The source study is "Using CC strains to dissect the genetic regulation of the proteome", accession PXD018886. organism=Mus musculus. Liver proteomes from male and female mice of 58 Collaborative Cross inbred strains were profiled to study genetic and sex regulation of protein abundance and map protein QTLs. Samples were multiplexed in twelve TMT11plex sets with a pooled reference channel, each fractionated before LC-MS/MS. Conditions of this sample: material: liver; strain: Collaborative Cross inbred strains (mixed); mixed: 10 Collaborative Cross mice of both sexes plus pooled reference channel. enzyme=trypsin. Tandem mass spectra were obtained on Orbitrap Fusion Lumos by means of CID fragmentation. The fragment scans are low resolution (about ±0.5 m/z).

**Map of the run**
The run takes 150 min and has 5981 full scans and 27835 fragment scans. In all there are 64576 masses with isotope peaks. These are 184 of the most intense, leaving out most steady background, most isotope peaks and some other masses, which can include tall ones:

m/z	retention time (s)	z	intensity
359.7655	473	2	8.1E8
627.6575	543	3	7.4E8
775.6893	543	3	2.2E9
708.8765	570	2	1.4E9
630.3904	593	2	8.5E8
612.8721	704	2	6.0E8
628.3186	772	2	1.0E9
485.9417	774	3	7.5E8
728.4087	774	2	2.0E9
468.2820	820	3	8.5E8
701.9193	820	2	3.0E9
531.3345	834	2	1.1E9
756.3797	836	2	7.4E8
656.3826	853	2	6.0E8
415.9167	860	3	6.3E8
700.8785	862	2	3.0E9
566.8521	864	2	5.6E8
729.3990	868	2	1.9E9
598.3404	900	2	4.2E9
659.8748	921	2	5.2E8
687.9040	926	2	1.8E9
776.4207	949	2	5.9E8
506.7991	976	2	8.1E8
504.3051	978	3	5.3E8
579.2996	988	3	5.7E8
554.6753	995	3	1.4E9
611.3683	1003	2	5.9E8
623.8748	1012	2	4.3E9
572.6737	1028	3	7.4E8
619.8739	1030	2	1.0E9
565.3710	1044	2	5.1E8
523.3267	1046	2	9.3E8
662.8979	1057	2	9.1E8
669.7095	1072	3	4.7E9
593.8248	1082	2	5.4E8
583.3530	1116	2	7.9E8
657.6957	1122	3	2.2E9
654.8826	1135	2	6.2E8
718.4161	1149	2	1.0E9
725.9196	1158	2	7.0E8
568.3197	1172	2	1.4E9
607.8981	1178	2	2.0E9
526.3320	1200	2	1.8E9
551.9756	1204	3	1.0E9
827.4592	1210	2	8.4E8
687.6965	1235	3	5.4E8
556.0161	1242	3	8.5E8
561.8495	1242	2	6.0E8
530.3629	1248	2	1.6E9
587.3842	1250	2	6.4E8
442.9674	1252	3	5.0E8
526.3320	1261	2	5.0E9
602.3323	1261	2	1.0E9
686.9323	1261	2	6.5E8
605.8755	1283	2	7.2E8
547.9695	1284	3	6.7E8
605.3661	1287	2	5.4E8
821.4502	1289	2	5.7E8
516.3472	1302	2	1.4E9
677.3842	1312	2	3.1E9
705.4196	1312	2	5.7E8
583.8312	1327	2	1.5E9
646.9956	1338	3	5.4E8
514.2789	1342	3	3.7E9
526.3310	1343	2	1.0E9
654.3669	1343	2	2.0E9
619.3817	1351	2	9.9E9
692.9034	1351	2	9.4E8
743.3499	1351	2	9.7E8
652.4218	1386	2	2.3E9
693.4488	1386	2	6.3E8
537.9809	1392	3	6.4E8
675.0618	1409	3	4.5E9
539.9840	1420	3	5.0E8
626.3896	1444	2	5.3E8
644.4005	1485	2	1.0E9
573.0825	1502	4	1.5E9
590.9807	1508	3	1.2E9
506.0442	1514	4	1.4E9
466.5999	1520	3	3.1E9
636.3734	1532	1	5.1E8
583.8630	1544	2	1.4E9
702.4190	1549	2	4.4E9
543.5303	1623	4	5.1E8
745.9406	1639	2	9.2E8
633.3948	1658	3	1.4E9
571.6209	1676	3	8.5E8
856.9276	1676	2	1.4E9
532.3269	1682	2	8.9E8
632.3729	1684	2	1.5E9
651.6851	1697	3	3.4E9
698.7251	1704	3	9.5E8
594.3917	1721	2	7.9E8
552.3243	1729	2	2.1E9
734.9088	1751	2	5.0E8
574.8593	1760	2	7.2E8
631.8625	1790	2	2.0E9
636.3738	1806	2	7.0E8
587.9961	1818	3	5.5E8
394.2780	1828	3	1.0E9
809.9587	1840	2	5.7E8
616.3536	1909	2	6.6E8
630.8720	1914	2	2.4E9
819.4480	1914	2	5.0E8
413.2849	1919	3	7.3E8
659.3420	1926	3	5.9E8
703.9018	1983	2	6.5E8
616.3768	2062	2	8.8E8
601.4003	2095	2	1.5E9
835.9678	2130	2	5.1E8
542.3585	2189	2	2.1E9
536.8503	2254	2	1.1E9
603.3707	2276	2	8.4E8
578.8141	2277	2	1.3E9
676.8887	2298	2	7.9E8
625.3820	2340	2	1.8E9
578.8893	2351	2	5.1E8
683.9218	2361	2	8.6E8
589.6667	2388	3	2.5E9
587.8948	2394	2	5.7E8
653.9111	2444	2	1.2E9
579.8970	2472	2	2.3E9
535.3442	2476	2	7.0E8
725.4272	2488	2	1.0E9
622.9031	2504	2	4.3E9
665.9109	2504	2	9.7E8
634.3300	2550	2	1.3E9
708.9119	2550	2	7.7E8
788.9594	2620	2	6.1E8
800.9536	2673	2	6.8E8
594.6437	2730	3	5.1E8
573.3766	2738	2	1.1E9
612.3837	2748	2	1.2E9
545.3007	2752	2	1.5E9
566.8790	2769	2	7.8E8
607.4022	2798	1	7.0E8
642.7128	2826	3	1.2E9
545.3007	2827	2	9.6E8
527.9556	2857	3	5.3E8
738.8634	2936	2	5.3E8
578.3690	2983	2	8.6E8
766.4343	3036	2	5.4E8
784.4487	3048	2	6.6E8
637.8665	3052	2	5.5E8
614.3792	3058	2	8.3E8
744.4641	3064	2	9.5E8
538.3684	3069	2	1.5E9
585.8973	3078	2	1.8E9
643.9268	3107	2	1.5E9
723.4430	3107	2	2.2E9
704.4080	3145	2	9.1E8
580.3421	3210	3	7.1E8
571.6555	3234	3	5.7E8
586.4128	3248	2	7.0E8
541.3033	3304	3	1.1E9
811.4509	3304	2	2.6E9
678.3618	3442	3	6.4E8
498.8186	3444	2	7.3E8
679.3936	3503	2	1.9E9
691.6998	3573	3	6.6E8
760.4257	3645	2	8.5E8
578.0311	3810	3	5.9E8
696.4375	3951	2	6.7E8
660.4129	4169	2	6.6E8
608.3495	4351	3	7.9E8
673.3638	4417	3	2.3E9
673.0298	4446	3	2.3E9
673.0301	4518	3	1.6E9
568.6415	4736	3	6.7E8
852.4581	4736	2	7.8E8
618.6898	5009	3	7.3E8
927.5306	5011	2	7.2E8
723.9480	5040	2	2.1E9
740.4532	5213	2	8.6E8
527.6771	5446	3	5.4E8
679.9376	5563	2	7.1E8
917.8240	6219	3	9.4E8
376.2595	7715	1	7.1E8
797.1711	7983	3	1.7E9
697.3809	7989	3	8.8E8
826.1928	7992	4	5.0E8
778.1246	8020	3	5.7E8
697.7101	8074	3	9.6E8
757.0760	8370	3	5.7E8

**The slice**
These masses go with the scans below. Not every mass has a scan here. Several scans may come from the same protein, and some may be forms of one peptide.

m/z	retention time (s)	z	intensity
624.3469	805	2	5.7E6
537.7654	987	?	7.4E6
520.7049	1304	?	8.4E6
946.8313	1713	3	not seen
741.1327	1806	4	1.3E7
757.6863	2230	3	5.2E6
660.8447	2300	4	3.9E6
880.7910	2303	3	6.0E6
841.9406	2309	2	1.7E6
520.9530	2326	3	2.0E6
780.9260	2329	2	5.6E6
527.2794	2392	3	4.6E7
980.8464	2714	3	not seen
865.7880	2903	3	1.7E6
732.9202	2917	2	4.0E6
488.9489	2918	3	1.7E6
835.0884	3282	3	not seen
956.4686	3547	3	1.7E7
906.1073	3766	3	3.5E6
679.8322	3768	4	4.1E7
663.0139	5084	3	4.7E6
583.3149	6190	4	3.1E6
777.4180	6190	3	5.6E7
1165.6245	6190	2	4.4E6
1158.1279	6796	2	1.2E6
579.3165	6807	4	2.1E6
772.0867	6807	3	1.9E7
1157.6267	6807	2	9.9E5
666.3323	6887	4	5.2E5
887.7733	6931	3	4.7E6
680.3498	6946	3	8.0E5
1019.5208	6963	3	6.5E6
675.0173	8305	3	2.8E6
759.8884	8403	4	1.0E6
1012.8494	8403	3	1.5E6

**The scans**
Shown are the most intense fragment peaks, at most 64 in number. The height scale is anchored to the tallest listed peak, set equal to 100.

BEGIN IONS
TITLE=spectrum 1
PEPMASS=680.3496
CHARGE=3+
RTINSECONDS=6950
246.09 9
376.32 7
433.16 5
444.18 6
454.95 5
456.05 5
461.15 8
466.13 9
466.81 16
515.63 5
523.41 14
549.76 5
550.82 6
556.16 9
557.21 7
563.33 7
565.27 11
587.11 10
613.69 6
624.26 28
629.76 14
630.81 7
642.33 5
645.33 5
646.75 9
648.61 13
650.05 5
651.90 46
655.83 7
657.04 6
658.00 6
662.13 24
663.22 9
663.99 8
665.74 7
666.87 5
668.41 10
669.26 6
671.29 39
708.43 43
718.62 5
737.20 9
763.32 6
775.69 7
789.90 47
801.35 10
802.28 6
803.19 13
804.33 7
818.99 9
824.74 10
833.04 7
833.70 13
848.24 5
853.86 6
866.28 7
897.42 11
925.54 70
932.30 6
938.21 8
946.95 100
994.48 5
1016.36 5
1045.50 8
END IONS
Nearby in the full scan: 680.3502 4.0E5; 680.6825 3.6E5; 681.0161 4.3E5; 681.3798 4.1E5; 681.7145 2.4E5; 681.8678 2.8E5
Call: [+229.1629]-NM[+15.9949]AEQIIQEIYSQVQ
P(correct): 90%
Protein: Transketolase (Tkt, P40142)
Fragment matches: 246.09 [y2], 461.15 [y4], 624.26 [y5], 737.20 [y6], 866.28 [y7], 994.48 [y8], 932.30 [b6], 466.81 [b6²⁺], 1045.50 [b7], 523.41 [b7²⁺], 587.11 [b8²⁺], 651.90 [b9²⁺], 708.43 [b10²⁺], 789.90 [b11²⁺], 833.70 [b12²⁺], 897.42 [b13²⁺], 946.95 [b14²⁺], 801.35 [b5-H2O]

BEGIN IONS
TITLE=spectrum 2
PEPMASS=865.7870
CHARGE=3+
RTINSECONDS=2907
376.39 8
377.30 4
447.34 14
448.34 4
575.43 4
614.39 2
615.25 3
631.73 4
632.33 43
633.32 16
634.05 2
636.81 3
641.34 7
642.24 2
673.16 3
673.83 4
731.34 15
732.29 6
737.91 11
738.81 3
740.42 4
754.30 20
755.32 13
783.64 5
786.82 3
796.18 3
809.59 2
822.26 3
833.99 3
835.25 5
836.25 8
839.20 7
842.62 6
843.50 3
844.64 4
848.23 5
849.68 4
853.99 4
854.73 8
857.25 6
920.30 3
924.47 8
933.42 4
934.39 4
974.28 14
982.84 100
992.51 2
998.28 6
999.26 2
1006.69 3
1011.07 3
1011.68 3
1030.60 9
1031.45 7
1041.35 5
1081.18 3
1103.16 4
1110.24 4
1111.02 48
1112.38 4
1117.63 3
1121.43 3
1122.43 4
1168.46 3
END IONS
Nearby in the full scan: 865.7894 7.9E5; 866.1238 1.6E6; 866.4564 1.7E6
Call: [+229.1629]-PENAIIYSNNEDFQVGQAK[+229.1629]
P(correct): 99%
Protein: Transketolase (Tkt, P40142)
Fragment matches: 376.39 [y1], 447.34 [y2], 575.43 [y3], 632.33 [y4], 731.34 [y5], 1006.69 [y7], 641.34 [b4], 754.30 [b5], 1030.60 [b7], 1117.63 [b8], 737.91 [b11²⁺], 982.84 [b15²⁺], 1111.02 [b18²⁺], 448.34 [y2 M+1], 633.32 [y4 M+1], 642.24 [b4 M+1], 732.29 [y5 M+1], 755.32 [b5 M+1], 1031.45 [b7 M+1]

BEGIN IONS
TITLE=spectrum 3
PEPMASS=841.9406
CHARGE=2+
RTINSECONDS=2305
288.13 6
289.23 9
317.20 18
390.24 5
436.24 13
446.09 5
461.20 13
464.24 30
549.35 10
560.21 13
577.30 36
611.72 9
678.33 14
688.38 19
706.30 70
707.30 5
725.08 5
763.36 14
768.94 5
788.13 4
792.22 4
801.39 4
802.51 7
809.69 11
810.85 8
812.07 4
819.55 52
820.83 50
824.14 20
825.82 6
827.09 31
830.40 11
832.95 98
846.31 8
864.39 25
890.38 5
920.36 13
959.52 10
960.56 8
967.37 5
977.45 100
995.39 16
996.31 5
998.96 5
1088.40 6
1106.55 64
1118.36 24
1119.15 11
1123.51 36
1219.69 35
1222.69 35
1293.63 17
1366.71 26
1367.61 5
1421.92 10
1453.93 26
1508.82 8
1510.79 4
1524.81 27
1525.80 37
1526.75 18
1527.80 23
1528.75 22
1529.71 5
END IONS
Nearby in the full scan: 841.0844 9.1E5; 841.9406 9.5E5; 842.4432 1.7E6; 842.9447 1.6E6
Call: [+229.1629]-SFLEGTMQVAQSR
P(correct): 99%
Protein: F-BAR and double SH3 domains protein 2 (Fchsd2, Q3USJ8)
Fragment matches: 390.24 [y3], 461.20 [y4], 560.21 [y5], 819.55 [y7], 920.36 [y8], 977.45 [y9], 1106.55 [y10], 1219.69 [y11], 1366.71 [y12], 317.20 [b1], 464.24 [b2], 577.30 [b3], 706.30 [b4], 763.36 [b5], 864.39 [b6], 995.39 [b7], 1123.51 [b8], 1222.69 [b9], 1293.63 [b10], 1508.82 [b12], 801.39 [y7-H2O], 802.51 [y7-NH3], 959.52 [y9-H2O], 1088.40 [y10-H2O], 846.31 [b6-H2O], 289.23 [a1], 436.24 [a2], 549.35 [a3], 678.33 [a4], 688.38 [y6 or b4-H2O], 832.95 [precursor-H2O²⁺], 707.30 [b4 M+1], 960.56 [y9-H2O M+1], 996.31 [b7 M+1], 1367.61 [y12 M+1]

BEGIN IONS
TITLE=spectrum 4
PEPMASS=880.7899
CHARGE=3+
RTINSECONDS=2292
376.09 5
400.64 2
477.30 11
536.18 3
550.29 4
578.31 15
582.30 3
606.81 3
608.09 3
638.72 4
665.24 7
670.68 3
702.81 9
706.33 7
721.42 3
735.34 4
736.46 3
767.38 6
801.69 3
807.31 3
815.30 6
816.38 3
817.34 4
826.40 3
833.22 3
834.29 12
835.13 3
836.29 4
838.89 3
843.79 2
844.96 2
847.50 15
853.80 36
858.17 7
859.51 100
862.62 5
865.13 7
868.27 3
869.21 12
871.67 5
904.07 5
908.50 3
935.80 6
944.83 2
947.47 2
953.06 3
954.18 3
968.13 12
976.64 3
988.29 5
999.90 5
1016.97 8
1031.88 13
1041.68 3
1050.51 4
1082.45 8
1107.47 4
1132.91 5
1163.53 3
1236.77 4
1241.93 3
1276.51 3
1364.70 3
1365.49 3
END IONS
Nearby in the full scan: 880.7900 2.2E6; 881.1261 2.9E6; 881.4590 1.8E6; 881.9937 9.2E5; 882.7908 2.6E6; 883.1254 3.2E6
Call: [+229.1629]-M[+15.9949]RDC[+57.0215]ELLLQEC[+57.0215]IQQTTK[+229.1629]
P(correct): 99%
Protein: SEC14-like protein 2 (Sec14l2, Q99J08)
Fragment matches: 376.09 [y1], 477.30 [y2], 578.31 [y3], 706.33 [y4], 834.29 [y5], 947.47 [y6], 1107.47 [y7], 1364.70 [y9], 1050.51 [b6], 1163.53 [b7], 1276.51 [b8], 638.72 [b8²⁺], 702.81 [b9²⁺], 767.38 [b10²⁺], 847.50 [b11²⁺], 904.07 [b12²⁺], 968.13 [b13²⁺], 1031.88 [b14²⁺], 1082.45 [b15²⁺], 835.13 [y5 M+1]

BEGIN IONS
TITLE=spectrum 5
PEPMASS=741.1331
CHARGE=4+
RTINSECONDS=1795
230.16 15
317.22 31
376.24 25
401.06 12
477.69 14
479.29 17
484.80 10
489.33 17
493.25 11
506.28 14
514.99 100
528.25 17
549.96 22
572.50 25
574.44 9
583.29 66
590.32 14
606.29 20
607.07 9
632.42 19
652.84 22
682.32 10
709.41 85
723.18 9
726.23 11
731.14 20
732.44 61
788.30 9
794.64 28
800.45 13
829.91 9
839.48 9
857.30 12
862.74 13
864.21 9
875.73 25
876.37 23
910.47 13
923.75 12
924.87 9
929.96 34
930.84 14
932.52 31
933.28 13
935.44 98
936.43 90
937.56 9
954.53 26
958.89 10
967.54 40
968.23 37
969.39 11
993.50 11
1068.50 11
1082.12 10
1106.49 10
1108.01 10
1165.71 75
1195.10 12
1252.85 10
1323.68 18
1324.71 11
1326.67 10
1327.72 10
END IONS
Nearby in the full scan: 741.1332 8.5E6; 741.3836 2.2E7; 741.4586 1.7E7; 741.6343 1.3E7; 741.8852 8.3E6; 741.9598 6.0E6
Relative to scan 2, this peptide measures about 366.16 Da heavier. The peaks in common include that scan's y1 and y4. Shifted by that mass, divided by the ion's charge: that scan's b15²⁺ to 1165.71 (b18²⁺ here).
Call: [+229.1629]-TSRPENAIIYSNNEDFQVGQAK[+229.1629] and a sodium ion in place of a proton (+21.982 Da), position not fixed by the fragments
P(correct): 90%
Protein: Transketolase (Tkt, P40142)
Fragment matches: 376.24 [y1], 632.42 [y4], 572.50 [y8²⁺], 794.64 [y12²⁺], 876.37 [y13²⁺], 932.52 [y14²⁺], 574.44 [b3], 800.45 [b5], 493.25 [b7²⁺], 549.96 [b8²⁺], 606.29 [b9²⁺], 788.30 [b12²⁺], 1165.71 [b18²⁺], 967.54 [b7-H2O]

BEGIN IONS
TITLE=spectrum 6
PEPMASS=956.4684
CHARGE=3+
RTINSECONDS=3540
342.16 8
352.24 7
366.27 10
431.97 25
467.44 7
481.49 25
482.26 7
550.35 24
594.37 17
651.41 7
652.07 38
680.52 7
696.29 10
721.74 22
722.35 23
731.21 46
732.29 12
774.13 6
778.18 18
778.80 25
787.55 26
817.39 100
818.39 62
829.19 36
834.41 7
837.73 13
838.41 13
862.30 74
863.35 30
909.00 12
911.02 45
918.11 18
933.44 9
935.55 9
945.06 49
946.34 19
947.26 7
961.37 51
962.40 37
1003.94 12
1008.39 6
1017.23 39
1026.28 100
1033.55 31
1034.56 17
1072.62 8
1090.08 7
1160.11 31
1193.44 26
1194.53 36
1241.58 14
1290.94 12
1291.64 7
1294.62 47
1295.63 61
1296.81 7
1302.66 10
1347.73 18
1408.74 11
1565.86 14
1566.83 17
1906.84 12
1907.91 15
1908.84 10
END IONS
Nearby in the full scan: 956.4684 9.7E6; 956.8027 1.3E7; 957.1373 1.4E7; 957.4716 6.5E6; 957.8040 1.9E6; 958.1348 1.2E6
Call: [+229.1629]-YNSHMVPEDGTLTC[+57.0215]SEPGIYVLR
P(correct): 99%
Protein: SEC14-like protein 2 (Sec14l2, Q99J08)
Fragment matches: 550.35 [y4], 817.39 [y7], 946.34 [y8], 1033.55 [y9], 1193.44 [y10], 1294.62 [y11], 1565.86 [y14], 1906.84 [y17], 1003.94 [y18²⁺], 366.27 [b4²⁺], 862.30 [b5], 431.97 [b5²⁺], 481.49 [b6²⁺], 1302.66 [b9], 652.07 [b9²⁺], 680.52 [b10²⁺], 787.55 [b12²⁺], 837.73 [b13²⁺], 918.11 [b14²⁺], 1026.28 [b16²⁺], 1290.94 [b21²⁺], 774.13 [y14-H2O²⁺], 945.06 [y17-H2O²⁺], 721.74 [b11-H2O²⁺], 778.18 [b12-H2O²⁺], 909.00 [b14-H2O²⁺], 834.41 [a5], 933.44 [a6], 594.37 [b8²⁺ or b3], 731.21 [b4 or b11²⁺], 961.37 [b6 or b15²⁺], 818.39 [y7 M+1], 863.35 [b5 M+1], 947.26 [y8 M+1], 1034.56 [y9 M+1], 1566.83 [y14 M+1], 1907.91 [y17 M+1]

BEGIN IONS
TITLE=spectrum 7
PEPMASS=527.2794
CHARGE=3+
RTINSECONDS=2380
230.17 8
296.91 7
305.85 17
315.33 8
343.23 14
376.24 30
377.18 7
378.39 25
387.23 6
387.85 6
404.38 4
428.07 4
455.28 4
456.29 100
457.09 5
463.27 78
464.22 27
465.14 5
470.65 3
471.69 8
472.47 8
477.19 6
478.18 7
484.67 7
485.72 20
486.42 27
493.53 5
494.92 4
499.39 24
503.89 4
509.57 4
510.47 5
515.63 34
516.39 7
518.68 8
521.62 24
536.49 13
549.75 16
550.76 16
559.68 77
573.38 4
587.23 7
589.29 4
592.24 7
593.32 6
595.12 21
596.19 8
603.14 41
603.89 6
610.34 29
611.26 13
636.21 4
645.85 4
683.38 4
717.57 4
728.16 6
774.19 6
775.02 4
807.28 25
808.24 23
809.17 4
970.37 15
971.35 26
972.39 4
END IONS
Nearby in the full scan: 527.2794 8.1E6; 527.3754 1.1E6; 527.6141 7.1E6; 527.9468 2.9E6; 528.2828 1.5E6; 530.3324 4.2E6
Call: [+229.1629]-AMYPDYFSK[+229.1629]
P(correct): 98%
Protein: NADH dehydrogenase [ubiquinone] 1 beta subcomplex subunit 9 (Ndufb9, Q9CQJ8)
Fragment matches: 376.24 [y1], 463.27 [y2], 610.34 [y3], 305.85 [y3²⁺], 387.23 [y4²⁺], 595.12 [b3], 807.28 [b5], 970.37 [b6], 485.72 [b6²⁺], 559.68 [b7²⁺], 603.14 [b8²⁺], 378.39 [y4-H2O²⁺], 521.62 [precursor-H2O³⁺], 377.18 [y1 M+1], 464.22 [y2 M+1], 596.19 [b3 M+1], 611.26 [y3 M+1]

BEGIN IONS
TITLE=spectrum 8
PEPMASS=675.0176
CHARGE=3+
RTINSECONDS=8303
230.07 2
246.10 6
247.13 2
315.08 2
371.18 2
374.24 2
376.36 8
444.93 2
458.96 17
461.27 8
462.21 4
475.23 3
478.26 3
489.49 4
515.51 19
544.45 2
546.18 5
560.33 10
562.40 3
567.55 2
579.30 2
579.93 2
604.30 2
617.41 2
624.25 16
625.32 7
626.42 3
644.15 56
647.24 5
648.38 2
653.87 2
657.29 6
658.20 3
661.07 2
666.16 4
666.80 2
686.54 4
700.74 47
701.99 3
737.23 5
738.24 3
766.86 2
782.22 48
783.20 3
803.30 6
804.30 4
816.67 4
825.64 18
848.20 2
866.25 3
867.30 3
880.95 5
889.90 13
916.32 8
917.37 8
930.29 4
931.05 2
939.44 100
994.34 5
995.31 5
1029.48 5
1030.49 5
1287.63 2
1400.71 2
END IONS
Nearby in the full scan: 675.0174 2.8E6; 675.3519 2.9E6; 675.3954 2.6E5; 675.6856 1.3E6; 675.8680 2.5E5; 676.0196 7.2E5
Against scan 1, this peptide measures about 16.00 Da lighter. Recurring here: that scan's y2, y4, y5, y6, y7 and y8. Moved by the same mass, divided by the ion's charge: scan 1's b6 to 916.32, b6²⁺ to 458.96, b7 to 1029.48, b7²⁺ to 515.51, b9²⁺ to 644.15.
Call: [+229.1629]-NMAEQIIQEIYSQVQ
P(correct): 90%
Protein: Transketolase (Tkt, P40142)
Fragment matches: 246.10 [y2], 461.27 [y4], 624.25 [y5], 737.23 [y6], 866.25 [y7], 994.34 [y8], 475.23 [b2], 546.18 [b3], 803.30 [b5], 916.32 [b6], 458.96 [b6²⁺], 1029.48 [b7], 515.51 [b7²⁺], 644.15 [b9²⁺], 700.74 [b10²⁺], 782.22 [b11²⁺], 825.64 [b12²⁺], 889.90 [b13²⁺], 939.44 [b14²⁺], 657.29 [b4-H2O], 647.24 [a4], 462.21 [y4 M+1], 625.32 [y5 M+1], 738.24 [y6 M+1], 804.30 [b5 M+1]

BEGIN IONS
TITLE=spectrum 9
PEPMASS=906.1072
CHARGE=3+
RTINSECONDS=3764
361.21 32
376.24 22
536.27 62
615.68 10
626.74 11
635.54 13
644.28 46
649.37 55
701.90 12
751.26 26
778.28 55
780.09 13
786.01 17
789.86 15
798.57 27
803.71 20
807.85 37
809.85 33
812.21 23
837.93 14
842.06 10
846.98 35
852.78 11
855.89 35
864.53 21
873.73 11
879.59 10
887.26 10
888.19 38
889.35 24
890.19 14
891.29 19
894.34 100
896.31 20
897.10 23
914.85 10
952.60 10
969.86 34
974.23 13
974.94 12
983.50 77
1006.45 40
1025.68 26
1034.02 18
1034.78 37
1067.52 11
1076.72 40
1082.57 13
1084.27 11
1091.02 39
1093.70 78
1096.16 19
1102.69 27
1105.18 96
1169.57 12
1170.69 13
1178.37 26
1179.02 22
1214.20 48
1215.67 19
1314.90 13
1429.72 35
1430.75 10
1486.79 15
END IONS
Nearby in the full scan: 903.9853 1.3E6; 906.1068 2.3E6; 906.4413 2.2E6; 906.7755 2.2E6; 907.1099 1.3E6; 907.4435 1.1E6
Call: C[+57.0215]EAFGWHTIIVDGHSVEELC[+57.0215]K[+229.1629]
P(correct): 99%
Protein: Transketolase (Tkt, P40142)
Fragment matches: 376.24 [y1], 536.27 [y2], 649.37 [y3], 778.28 [y4], 1006.45 [y6], 1093.70 [y7], 644.28 [y9²⁺], 701.90 [y10²⁺], 807.85 [y12²⁺], 864.53 [y13²⁺], 914.85 [y14²⁺], 983.50 [y15²⁺], 1076.72 [y16²⁺], 1105.18 [y17²⁺], 1179.02 [y18²⁺], 1214.20 [y19²⁺], 809.85 [y19³⁺], 361.21 [b3], 888.19 [b7], 1215.67 [b10], 1429.72 [b12], 1486.79 [b13], 812.21 [b14²⁺], 855.89 [b15²⁺], 969.86 [b17²⁺], 1034.78 [b18²⁺], 1091.02 [b19²⁺], 1096.16 [y17-H2O²⁺], 1025.68 [b18-H2O²⁺], 751.26 [b6 or y11²⁺], 846.98 [b15-H2O²⁺ or y20-H2O³⁺], 889.35 [b7 M+1], 1430.75 [b12 M+1]

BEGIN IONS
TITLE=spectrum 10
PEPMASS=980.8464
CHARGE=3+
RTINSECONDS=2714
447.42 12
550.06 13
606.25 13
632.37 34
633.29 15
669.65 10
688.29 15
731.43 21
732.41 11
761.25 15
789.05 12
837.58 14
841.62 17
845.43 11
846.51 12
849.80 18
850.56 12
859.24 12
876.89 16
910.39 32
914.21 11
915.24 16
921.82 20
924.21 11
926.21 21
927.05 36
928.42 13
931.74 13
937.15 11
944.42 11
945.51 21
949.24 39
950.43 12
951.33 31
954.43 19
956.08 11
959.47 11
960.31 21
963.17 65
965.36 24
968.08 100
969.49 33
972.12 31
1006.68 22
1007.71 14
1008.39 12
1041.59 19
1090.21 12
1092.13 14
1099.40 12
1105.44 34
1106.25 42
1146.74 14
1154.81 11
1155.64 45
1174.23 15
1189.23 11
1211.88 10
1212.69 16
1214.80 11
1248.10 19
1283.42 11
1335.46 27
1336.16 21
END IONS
Relative to scan 2, this peptide measures about 345.18 Da heavier. The peaks in common include scan 2's y2, y4, y5 and y7. Shifted by that mass, divided by the ion's charge: scan 2's b5 to 1099.40 (b8 here), b11²⁺ to 910.39 (b14²⁺ here), b18²⁺ to 1283.42 (b21²⁺ here).
Call: [+229.1629]-TSRPEN[+0.9840]AIIYSNNEDFQVGQAK[+229.1629]
P(correct): 55%
Alternative assignments: [+229.1629]-TSRPENAIIYSN[+0.9840]NEDFQVGQAK[+229.1629] (25%); [+229.1629]-TSRPENAIIYSNN[+0.9840]EDFQVGQAK[+229.1629] (5%)
Same sequence; the site is what is uncertain.
Protein: Transketolase (Tkt, P40142)
Fragment matches (best match): 447.42 [y2], 632.37 [y4], 731.43 [y5], 1006.68 [y7], 921.82 [y14²⁺], 1099.40 [b8], 1212.69 [b9], 789.05 [b12²⁺], 910.39 [b14²⁺], 968.08 [b15²⁺], 1041.59 [b16²⁺], 1105.44 [b17²⁺], 1283.42 [b21²⁺], 633.29 [y4 M+1], 732.41 [y5 M+1], 1007.71 [y7 M+1]

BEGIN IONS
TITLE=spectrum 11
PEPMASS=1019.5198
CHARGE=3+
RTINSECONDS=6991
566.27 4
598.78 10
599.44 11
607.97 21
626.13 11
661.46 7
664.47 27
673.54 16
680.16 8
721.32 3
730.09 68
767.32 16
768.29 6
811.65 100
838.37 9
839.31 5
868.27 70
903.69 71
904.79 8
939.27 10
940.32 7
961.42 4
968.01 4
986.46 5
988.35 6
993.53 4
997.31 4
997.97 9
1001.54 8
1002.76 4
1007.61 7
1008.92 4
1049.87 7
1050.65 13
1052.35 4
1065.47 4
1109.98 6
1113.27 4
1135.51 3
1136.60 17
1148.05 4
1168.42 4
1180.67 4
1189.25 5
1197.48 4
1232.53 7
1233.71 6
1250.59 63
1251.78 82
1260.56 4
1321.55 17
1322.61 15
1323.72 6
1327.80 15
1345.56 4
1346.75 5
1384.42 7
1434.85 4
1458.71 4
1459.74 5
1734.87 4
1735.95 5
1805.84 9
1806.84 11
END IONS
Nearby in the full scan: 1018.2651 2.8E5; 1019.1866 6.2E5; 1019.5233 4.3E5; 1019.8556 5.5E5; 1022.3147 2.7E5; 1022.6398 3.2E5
Call: [+229.1629]-LPQGC[+57.0215]AEQTMIYLAPTLTASNYLDR isolated at M+1
P(correct): 90%
Protein: Complement C4-B (C4b, P01029)
Fragment matches: 566.27 [y4], 680.16 [y5], 767.32 [y6], 838.37 [y7], 939.27 [y8], 1052.35 [y9], 1250.59 [y11], 626.13 [y11²⁺], 1321.55 [y12], 661.46 [y12²⁺], 607.97 [b9²⁺], 1345.56 [b10], 673.54 [b10²⁺], 1458.71 [b11], 730.09 [b11²⁺], 811.65 [b12²⁺], 1734.87 [b13], 868.27 [b13²⁺], 1805.84 [b14], 903.69 [b14²⁺], 1135.51 [y10-H2O], 1232.53 [y11-H2O], 1197.48 [b9-NH3], 993.53 [b16-H2O²⁺], 940.32 [y8 M+1], 1233.71 [y11-H2O M+1], 1322.61 [y12 M+1], 1735.95 [b13 M+1], 1806.84 [b14 M+1]

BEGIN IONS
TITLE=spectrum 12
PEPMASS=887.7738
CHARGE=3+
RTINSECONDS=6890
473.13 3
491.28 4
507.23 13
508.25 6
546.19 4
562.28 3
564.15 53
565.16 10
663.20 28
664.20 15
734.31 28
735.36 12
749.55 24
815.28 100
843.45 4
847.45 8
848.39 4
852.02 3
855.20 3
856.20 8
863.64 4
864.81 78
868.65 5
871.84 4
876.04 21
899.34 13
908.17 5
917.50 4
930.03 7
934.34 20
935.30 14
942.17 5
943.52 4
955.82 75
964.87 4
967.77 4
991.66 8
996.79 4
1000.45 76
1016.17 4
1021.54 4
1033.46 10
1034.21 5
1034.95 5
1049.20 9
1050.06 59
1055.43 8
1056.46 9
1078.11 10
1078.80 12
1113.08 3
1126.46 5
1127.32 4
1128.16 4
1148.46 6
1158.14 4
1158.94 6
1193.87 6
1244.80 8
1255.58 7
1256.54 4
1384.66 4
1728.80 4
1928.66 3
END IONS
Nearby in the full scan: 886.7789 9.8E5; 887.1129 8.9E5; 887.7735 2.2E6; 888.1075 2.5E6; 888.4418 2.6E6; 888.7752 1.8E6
Call: [+229.1629]-FIEC[+57.0215]YIAEQNMVSIAVGC[+57.0215]ATR
P(correct): 99%
Protein: Transketolase (Tkt, P40142)
Fragment matches: 507.23 [y4], 564.15 [y5], 663.20 [y6], 734.31 [y7], 847.45 [y8], 934.34 [y9], 1033.46 [y10], 942.17 [y17²⁺], 1055.43 [b6], 1126.46 [b7], 1255.58 [b8], 749.55 [b10²⁺], 815.28 [b11²⁺], 864.81 [b12²⁺], 1000.45 [b15²⁺], 1049.20 [b16²⁺], 1078.11 [b17²⁺], 1158.14 [b18²⁺], 546.19 [y5-H2O], 955.82 [b14-H2O²⁺], 899.34 [b13-H2O²⁺ or b13-NH3²⁺], 565.16 [y5 M+1], 664.20 [y6 M+1], 735.36 [y7 M+1], 848.39 [y8 M+1], 935.30 [y9 M+1], 1127.32 [b7 M+1], 1256.54 [b8 M+1]

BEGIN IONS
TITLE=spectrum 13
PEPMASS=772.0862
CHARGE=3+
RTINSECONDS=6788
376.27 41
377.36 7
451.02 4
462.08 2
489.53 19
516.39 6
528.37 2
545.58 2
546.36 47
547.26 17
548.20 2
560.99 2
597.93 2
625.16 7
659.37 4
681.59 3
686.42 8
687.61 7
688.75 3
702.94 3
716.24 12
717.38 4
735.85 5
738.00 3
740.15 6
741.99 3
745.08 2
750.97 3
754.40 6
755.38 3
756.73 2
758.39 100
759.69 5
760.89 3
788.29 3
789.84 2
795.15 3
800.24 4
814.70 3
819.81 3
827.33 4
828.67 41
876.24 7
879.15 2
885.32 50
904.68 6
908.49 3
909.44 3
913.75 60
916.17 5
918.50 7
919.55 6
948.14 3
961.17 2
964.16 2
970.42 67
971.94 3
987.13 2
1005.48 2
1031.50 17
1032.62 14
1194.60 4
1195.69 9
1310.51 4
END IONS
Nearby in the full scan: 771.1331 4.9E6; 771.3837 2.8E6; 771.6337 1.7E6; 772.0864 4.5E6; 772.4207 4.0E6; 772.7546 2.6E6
Call: [+229.1629]-IETITMIYDC[+57.0215]EGLGLK[+229.1629]
P(correct): 99%
Protein: SEC14-like protein 2 (Sec14l2, Q99J08)
Fragment matches: 376.27 [y1], 489.53 [y2], 546.36 [y3], 659.37 [y4], 1005.48 [y7], 686.42 [b4], 918.50 [b6], 1031.50 [b7], 1194.60 [b8], 828.67 [b12²⁺], 885.32 [b13²⁺], 913.75 [b14²⁺], 970.42 [b15²⁺], 528.37 [y3-H2O], 377.36 [y1 M+1], 547.26 [y3 M+1], 1032.62 [b7 M+1]

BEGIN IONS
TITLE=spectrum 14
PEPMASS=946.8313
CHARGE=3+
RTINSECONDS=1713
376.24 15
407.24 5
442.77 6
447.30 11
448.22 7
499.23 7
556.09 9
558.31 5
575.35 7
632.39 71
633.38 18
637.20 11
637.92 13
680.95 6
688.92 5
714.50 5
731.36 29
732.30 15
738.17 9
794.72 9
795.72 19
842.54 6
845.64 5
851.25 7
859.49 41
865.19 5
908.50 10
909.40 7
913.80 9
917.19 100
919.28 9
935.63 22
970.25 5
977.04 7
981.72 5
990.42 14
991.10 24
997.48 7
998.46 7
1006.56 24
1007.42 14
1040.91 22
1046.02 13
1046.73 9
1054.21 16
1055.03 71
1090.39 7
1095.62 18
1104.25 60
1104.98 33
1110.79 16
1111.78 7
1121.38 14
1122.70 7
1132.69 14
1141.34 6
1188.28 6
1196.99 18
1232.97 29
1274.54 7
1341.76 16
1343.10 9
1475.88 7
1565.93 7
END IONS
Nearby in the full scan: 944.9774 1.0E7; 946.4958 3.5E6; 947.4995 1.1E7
Relative to scan 2, the neutral mass is about 243.13 Da heavier. Shared peaks include scan 2's y1, y2, y3, y4, y5 and y7. Shifted by that mass, divided by the ion's charge: that scan's b5 to 997.48 (b7 here), b15²⁺ to 1104.25 (b17²⁺ here).
Call: [+229.1629]-SRPENAIIYSNNEDFQVGQAK[+229.1629]
P(correct): 99%
Protein: Transketolase (Tkt, P40142)
Fragment matches: 376.24 [y1], 447.30 [y2], 575.35 [y3], 632.39 [y4], 731.36 [y5], 859.49 [y6], 1006.56 [y7], 865.19 [y13²⁺], 407.24 [b5²⁺], 442.77 [b6²⁺], 997.48 [b7], 499.23 [b7²⁺], 556.09 [b8²⁺], 637.20 [b9²⁺], 680.95 [b10²⁺], 738.17 [b11²⁺], 794.72 [b12²⁺], 917.19 [b14²⁺], 990.42 [b15²⁺], 1104.25 [b17²⁺], 1132.69 [b18²⁺], 1196.99 [b19²⁺], 558.31 [y3-NH3], 714.50 [y5-NH3], 842.54 [y6-NH3], 633.38 [y4 M+1], 732.30 [y5 M+1], 1007.42 [y7 M+1]

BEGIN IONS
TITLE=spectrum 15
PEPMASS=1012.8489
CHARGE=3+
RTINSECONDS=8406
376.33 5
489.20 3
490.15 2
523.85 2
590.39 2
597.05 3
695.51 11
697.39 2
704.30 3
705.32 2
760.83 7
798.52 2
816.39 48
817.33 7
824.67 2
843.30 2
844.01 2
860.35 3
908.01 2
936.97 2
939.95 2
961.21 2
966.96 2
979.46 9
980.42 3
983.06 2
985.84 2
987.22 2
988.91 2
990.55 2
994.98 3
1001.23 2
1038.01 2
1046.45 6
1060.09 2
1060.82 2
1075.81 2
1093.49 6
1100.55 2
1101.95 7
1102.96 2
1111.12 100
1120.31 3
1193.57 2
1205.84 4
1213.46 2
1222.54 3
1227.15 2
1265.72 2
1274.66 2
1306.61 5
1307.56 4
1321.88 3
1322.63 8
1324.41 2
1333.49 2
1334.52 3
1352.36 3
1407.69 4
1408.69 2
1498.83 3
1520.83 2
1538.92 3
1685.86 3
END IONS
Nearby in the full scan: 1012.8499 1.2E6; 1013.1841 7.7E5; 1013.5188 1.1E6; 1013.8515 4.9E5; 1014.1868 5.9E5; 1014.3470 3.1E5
Call: [+229.1629]-PAVEAYGEFLTMFEENYPETLK[+229.1629]
P(correct): 99%
Protein: SEC14-like protein 2 (Sec14l2, Q99J08)
Fragment matches: 376.33 [y1], 489.20 [y2], 816.39 [y5], 979.46 [y6], 1093.49 [y7], 1222.54 [y8], 1498.83 [y10], 860.35 [b6], 1046.45 [b8], 1193.57 [b9], 1306.61 [b10], 1407.69 [b11], 704.30 [b11²⁺], 1685.86 [b13], 1111.12 [b17²⁺], 1334.52 [y9-NH3], 695.51 [b11-H2O²⁺], 760.83 [b12-H2O²⁺], 1101.95 [b17-H2O²⁺], 1322.63 [b21-H2O²⁺ or b21-NH3²⁺], 817.33 [y5 M+1], 980.42 [y6 M+1], 1307.56 [b10 M+1], 1408.69 [b11 M+1]

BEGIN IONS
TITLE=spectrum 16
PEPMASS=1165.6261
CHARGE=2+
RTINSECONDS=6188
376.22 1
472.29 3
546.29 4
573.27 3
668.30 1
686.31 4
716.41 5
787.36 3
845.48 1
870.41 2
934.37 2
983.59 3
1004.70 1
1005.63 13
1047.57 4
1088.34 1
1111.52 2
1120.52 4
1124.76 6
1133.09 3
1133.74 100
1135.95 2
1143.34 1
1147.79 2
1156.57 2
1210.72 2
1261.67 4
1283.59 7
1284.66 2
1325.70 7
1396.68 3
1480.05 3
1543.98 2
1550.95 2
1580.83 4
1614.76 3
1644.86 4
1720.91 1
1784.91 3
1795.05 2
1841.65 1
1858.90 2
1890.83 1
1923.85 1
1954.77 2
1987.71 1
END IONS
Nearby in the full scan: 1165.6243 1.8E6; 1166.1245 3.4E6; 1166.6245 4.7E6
Against scan 13, this peptide measures about 16.00 Da heavier. Shared peaks include that scan's b4, y1, y3 and y7. Moved by the same mass: scan 13's b7 to 1047.57, b8 to 1210.72.
Call: [+229.1629]-IETITM[+15.9949]IYDC[+57.0215]EGLGLK[+229.1629]
P(correct): 99%
Protein: SEC14-like protein 2 (Sec14l2, Q99J08)
Fragment matches: 376.22 [y1], 546.29 [y3], 716.41 [y5], 845.48 [y6], 1005.63 [y7], 1120.52 [y8], 1283.59 [y9], 1396.68 [y10], 1644.86 [y12], 1858.90 [y14], 573.27 [b3], 686.31 [b4], 787.36 [b5], 1047.57 [b7], 1210.72 [b8], 1325.70 [b9], 1614.76 [b11], 1784.91 [b13], 1954.77 [b15], 1284.66 [y9 M+1]

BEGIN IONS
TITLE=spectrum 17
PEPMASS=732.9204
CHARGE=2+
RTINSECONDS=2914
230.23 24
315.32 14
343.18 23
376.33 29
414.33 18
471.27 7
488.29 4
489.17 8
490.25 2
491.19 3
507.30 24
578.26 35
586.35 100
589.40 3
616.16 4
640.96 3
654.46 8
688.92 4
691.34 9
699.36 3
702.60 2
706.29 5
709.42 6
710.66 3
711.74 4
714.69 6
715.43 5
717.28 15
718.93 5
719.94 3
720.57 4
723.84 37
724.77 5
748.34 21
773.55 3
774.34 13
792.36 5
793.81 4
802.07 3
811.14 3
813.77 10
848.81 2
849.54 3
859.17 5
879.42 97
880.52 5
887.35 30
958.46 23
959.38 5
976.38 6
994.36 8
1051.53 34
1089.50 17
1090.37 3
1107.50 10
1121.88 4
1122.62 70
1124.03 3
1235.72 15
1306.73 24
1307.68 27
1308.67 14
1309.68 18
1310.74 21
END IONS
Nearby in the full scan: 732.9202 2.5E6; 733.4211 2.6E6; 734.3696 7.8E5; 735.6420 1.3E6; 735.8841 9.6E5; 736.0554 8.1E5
Call: [+229.1629]-IAGN[+0.9840]MGLAMK[+229.1629]
P(correct): 99%
Protein: Sterol carrier protein 2 (Scp2, P32020)
Fragment matches: 376.33 [y1], 507.30 [y2], 578.26 [y3], 691.34 [y4], 748.34 [y5], 879.42 [y6], 1051.53 [y8], 1122.62 [y9], 343.18 [b1], 414.33 [b2], 471.27 [b3], 586.35 [b4], 717.28 [b5], 774.34 [b6], 887.35 [b7], 958.46 [b8], 1089.50 [b9], 699.36 [b5-H2O], 315.32 [a1], 723.84 [precursor-H2O²⁺], 880.52 [y6 M+1], 959.38 [b8 M+1], 1090.37 [b9 M+1]

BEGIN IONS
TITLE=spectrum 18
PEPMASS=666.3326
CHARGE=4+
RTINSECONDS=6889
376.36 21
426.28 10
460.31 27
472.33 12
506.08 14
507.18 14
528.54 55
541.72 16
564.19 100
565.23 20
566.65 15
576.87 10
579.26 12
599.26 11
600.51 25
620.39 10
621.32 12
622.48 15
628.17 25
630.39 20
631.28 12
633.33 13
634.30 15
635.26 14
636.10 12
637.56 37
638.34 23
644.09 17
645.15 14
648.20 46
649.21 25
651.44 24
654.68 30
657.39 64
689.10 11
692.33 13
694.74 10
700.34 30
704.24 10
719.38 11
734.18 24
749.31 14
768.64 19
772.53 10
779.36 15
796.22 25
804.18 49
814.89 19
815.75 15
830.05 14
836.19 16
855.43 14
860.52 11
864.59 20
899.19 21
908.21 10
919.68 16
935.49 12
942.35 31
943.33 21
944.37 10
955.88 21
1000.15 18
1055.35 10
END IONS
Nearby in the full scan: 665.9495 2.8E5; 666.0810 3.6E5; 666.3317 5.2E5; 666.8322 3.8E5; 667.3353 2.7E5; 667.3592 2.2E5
Call: [+229.1629]-FIEC[+57.0215]YIAEQNMVSIAVGC[+57.0215]ATR isolated at M+1
P(correct): 90%
Protein: Transketolase (Tkt, P40142)
Fragment matches: 564.19 [y5], 734.18 [y7], 804.18 [y15²⁺], 860.52 [y16²⁺], 779.36 [b4], 1055.35 [b6], 749.31 [b10²⁺], 814.89 [b11²⁺], 864.59 [b12²⁺], 1000.15 [b15²⁺], 942.35 [b5 or y17²⁺], 565.23 [y5 M+1]

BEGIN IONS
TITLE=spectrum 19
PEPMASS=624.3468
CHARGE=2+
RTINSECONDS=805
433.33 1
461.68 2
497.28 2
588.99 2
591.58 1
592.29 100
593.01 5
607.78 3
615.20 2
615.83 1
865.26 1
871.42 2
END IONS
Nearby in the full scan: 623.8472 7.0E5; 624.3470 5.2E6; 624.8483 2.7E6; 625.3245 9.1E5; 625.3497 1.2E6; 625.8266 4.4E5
Call: [+229.1629]-M[+15.9949]FGYAGK[+229.1629]
P(correct): 65%
Protein: Sterol carrier protein 2 (Scp2, P32020), if the peptide is right
Fragment matches: 433.33 [y2]

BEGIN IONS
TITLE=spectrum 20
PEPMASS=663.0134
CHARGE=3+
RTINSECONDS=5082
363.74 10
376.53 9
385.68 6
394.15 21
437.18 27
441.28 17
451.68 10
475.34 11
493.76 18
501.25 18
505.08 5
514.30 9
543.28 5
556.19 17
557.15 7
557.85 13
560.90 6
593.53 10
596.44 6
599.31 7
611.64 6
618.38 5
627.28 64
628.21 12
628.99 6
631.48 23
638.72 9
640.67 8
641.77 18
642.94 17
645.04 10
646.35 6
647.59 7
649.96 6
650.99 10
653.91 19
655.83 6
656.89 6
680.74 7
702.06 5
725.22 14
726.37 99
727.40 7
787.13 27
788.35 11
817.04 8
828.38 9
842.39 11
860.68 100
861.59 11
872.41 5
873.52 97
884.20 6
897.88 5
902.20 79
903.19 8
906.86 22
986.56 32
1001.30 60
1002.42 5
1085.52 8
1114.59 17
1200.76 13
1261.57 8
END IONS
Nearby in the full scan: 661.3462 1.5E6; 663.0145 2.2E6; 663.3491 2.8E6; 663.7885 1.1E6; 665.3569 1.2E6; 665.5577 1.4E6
Call: [+229.1629]-INGIVFLVDC[+57.0215]ADHER
P(correct): 99%
Protein: Small COPII coat GTPase SAR1B (Sar1b, Q9CQC9)
Fragment matches: 441.28 [y3], 556.19 [y4], 787.13 [y6], 394.15 [y6²⁺], 902.20 [y7], 451.68 [y7²⁺], 1001.30 [y8], 501.25 [y8²⁺], 1114.59 [y9], 557.85 [y9²⁺], 1261.57 [y10], 631.48 [y10²⁺], 514.30 [b3], 726.37 [b5], 873.52 [b6], 986.56 [b7], 493.76 [b7²⁺], 1085.52 [b8], 1200.76 [b9], 842.39 [b13²⁺], 906.86 [b14²⁺], 897.88 [b14-H2O²⁺], 599.31 [a4], 627.28 [y5 or b4], 557.15 [y4 M+1], 727.40 [b5 M+1], 903.19 [y7 M+1], 1002.42 [y8 M+1]

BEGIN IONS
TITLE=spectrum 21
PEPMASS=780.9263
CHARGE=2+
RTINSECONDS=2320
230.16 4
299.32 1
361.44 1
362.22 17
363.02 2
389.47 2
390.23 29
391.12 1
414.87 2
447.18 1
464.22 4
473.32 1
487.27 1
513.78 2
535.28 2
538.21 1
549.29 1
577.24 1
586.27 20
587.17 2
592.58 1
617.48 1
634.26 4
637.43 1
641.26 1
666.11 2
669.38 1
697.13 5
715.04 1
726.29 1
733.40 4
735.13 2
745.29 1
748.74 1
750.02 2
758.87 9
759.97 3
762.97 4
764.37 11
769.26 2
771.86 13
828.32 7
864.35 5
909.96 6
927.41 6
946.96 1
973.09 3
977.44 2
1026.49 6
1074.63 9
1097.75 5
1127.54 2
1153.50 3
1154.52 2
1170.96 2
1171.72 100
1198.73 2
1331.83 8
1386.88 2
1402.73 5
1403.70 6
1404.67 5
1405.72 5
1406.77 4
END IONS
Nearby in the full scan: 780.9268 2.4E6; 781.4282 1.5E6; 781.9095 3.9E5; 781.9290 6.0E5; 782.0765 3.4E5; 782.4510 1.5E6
Call: [+229.1629]-C[+57.0215]PPLMVVATTSR
P(correct): 99%
Protein: Peroxisomal ATPase PEX6 (Pex6, Q99LC9)
Fragment matches: 464.22 [y4], 535.28 [y5], 634.26 [y6], 733.40 [y7], 864.35 [y8], 977.44 [y9], 1074.63 [y10], 1171.72 [y11], 586.27 [y11²⁺], 390.23 [b1], 828.32 [b5], 927.41 [b6], 1026.49 [b7], 1097.75 [b8], 1153.50 [y11-H2O], 362.22 [a1], 771.86 [precursor-H2O²⁺], 391.12 [b1 M+1]

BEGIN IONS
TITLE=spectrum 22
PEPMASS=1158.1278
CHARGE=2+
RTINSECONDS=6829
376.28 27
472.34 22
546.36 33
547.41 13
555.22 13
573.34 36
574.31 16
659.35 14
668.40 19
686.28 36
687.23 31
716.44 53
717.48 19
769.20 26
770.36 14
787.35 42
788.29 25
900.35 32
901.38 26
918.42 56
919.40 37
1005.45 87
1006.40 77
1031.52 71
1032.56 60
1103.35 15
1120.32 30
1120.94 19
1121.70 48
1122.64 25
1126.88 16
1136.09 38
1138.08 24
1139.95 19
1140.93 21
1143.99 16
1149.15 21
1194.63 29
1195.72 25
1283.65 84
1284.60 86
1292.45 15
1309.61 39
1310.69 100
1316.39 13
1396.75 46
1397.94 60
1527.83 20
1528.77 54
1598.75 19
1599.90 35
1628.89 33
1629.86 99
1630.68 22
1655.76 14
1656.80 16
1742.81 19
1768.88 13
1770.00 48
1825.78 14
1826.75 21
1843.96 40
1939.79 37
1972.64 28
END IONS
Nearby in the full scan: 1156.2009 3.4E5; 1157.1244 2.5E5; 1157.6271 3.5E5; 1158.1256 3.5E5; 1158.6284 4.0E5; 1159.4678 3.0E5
Call: [+229.1629]-IETITMIYDC[+57.0215]EGLGLK[+229.1629] isolated at M+1
P(correct): 99%
Protein: SEC14-like protein 2 (Sec14l2, Q99J08)
Fragment matches: 376.28 [y1], 546.36 [y3], 659.35 [y4], 716.44 [y5], 1005.45 [y7], 1120.32 [y8], 1283.65 [y9], 1396.75 [y10], 1527.83 [y11], 1628.89 [y12], 573.34 [b3], 686.28 [b4], 787.35 [b5], 918.42 [b6], 1031.52 [b7], 1194.63 [b8], 1309.61 [b9], 1598.75 [b11], 1655.76 [b12], 1768.88 [b13], 1825.78 [b14], 1103.35 [y8-NH3], 555.22 [b3-H2O], 668.40 [b4-H2O], 769.20 [b5-H2O], 900.35 [b6-H2O], 472.34 [b2 or y2-NH3], 547.41 [y3 M+1], 574.31 [b3 M+1], 717.48 [y5 M+1], 770.36 [b5-H2O M+1], 788.29 [b5 M+1], 919.40 [b6 M+1], 1195.72 [b8 M+1], 1656.80 [b12 M+1]

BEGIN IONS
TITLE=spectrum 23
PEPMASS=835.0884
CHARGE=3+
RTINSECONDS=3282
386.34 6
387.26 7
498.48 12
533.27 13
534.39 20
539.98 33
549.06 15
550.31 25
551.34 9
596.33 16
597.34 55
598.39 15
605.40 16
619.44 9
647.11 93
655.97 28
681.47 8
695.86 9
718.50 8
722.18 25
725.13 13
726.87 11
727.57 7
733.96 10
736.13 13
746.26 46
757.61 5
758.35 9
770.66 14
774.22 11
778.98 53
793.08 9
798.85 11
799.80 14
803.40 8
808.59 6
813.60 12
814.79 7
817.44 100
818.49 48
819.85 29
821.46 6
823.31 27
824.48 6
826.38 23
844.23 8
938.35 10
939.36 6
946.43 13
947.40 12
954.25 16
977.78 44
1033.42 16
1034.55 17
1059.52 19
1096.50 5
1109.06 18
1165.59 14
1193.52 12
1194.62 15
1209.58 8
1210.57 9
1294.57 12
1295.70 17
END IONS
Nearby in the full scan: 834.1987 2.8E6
Compared with scan 6, this peptide measures about 364.14 Da lighter. Recurring here: scan 6's y4, y7, y8, y9, y10 and y11. Moved by the same mass, divided by the ion's charge: that scan's b9 to 938.35 (b6 here), b10²⁺ to 498.48 (b7²⁺ here), b12²⁺ to 605.40 (b9²⁺ here), b13²⁺ to 655.97 (b10²⁺ here), b14²⁺ to 736.13 (b11²⁺ here).
Call: [+229.1629]-HMVPEDGTLTC[+57.0215]SEPGIYVLR
P(correct): 99%
Protein: SEC14-like protein 2 (Sec14l2, Q99J08)
Fragment matches: 387.26 [y3], 550.31 [y4], 817.44 [y7], 946.43 [y8], 1033.42 [y9], 1193.52 [y10], 1294.57 [y11], 954.25 [y17²⁺], 823.31 [b5], 938.35 [b6], 498.48 [b7²⁺], 1096.50 [b8], 1209.58 [b9], 605.40 [b9²⁺], 655.97 [b10²⁺], 736.13 [b11²⁺], 778.98 [b12²⁺], 977.78 [b16²⁺], 533.27 [y4-NH3], 726.87 [b11-H2O²⁺], 597.34 [b3 or y10²⁺], 551.34 [y4 M+1], 818.49 [y7 M+1], 824.48 [b5 M+1], 939.36 [b6 M+1]

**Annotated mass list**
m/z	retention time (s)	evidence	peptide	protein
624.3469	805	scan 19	[+229.1629]-M[+15.9949]FGYAGK[+229.1629] (uncertain)	Scp2, if the peptide is right
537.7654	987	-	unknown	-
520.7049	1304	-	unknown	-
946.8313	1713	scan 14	[+229.1629]-SRPENAIIYSNNEDFQVGQAK[+229.1629]	Tkt
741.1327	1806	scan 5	[+229.1629]-TSRPENAIIYSNNEDFQVGQAK[+229.1629] and a sodium ion in place of a proton (+21.982 Da), position not fixed by the fragments	Tkt
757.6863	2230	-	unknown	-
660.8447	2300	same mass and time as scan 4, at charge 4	[+229.1629]-M[+15.9949]RDC[+57.0215]ELLLQEC[+57.0215]IQQTTK[+229.1629]	Sec14l2
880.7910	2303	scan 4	[+229.1629]-M[+15.9949]RDC[+57.0215]ELLLQEC[+57.0215]IQQTTK[+229.1629]	Sec14l2
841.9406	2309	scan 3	[+229.1629]-SFLEGTMQVAQSR	Fchsd2
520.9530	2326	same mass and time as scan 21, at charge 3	[+229.1629]-C[+57.0215]PPLMVVATTSR	Pex6
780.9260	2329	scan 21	[+229.1629]-C[+57.0215]PPLMVVATTSR	Pex6
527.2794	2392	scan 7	[+229.1629]-AMYPDYFSK[+229.1629]	Ndufb9
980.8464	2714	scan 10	[+229.1629]-TSRPEN[+0.9840]AIIYSNNEDFQVGQAK[+229.1629] (site uncertain)	Tkt
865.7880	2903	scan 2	[+229.1629]-PENAIIYSNNEDFQVGQAK[+229.1629]	Tkt
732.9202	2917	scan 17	[+229.1629]-IAGN[+0.9840]MGLAMK[+229.1629]	Scp2
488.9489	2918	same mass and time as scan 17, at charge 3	[+229.1629]-IAGN[+0.9840]MGLAMK[+229.1629]	Scp2
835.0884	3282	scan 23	[+229.1629]-HMVPEDGTLTC[+57.0215]SEPGIYVLR	Sec14l2
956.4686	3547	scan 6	[+229.1629]-YNSHMVPEDGTLTC[+57.0215]SEPGIYVLR	Sec14l2
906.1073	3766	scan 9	C[+57.0215]EAFGWHTIIVDGHSVEELC[+57.0215]K[+229.1629]	Tkt
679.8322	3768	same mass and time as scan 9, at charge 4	C[+57.0215]EAFGWHTIIVDGHSVEELC[+57.0215]K[+229.1629]	Tkt
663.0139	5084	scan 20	[+229.1629]-INGIVFLVDC[+57.0215]ADHER	Sar1b
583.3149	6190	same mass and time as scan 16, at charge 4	[+229.1629]-IETITM[+15.9949]IYDC[+57.0215]EGLGLK[+229.1629]	Sec14l2
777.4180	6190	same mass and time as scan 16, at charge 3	[+229.1629]-IETITM[+15.9949]IYDC[+57.0215]EGLGLK[+229.1629]	Sec14l2
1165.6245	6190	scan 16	[+229.1629]-IETITM[+15.9949]IYDC[+57.0215]EGLGLK[+229.1629]	Sec14l2
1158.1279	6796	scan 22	[+229.1629]-IETITMIYDC[+57.0215]EGLGLK[+229.1629] isolated at M+1	Sec14l2
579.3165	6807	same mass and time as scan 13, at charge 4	[+229.1629]-IETITMIYDC[+57.0215]EGLGLK[+229.1629]	Sec14l2
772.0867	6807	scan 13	[+229.1629]-IETITMIYDC[+57.0215]EGLGLK[+229.1629]	Sec14l2
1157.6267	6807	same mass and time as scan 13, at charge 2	[+229.1629]-IETITMIYDC[+57.0215]EGLGLK[+229.1629]	Sec14l2
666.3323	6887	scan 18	[+229.1629]-FIEC[+57.0215]YIAEQNMVSIAVGC[+57.0215]ATR isolated at M+1	Tkt
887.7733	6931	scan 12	[+229.1629]-FIEC[+57.0215]YIAEQNMVSIAVGC[+57.0215]ATR	Tkt
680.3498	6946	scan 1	[+229.1629]-NM[+15.9949]AEQIIQEIYSQVQ	Tkt
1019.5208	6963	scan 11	[+229.1629]-LPQGC[+57.0215]AEQTMIYLAPTLTASNYLDR isolated at M+1	C4b
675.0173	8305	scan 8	[+229.1629]-NMAEQIIQEIYSQVQ	Tkt
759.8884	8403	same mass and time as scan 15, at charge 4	[+229.1629]-PAVEAYGEFLTMFEENYPETLK[+229.1629]	Sec14l2
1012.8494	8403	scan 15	[+229.1629]-PAVEAYGEFLTMFEENYPETLK[+229.1629]	Sec14l2

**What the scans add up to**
- Scans 1, 2, 5, 8, 9, 10, 12, 14 and 18: 6 peptides of Transketolase (Tkt, P40142). These scans cover residues 206-226, 265-279, 359-379 and 472-493 of its 623 residues.
- Scans 4, 6, 13, 15, 16, 22 and 23: 5 peptides of SEC14-like protein 2 (Sec14l2, Q99J08). These scans cover residues 125-141, 146-161, 166-187 and 342-364 of its 403 residues.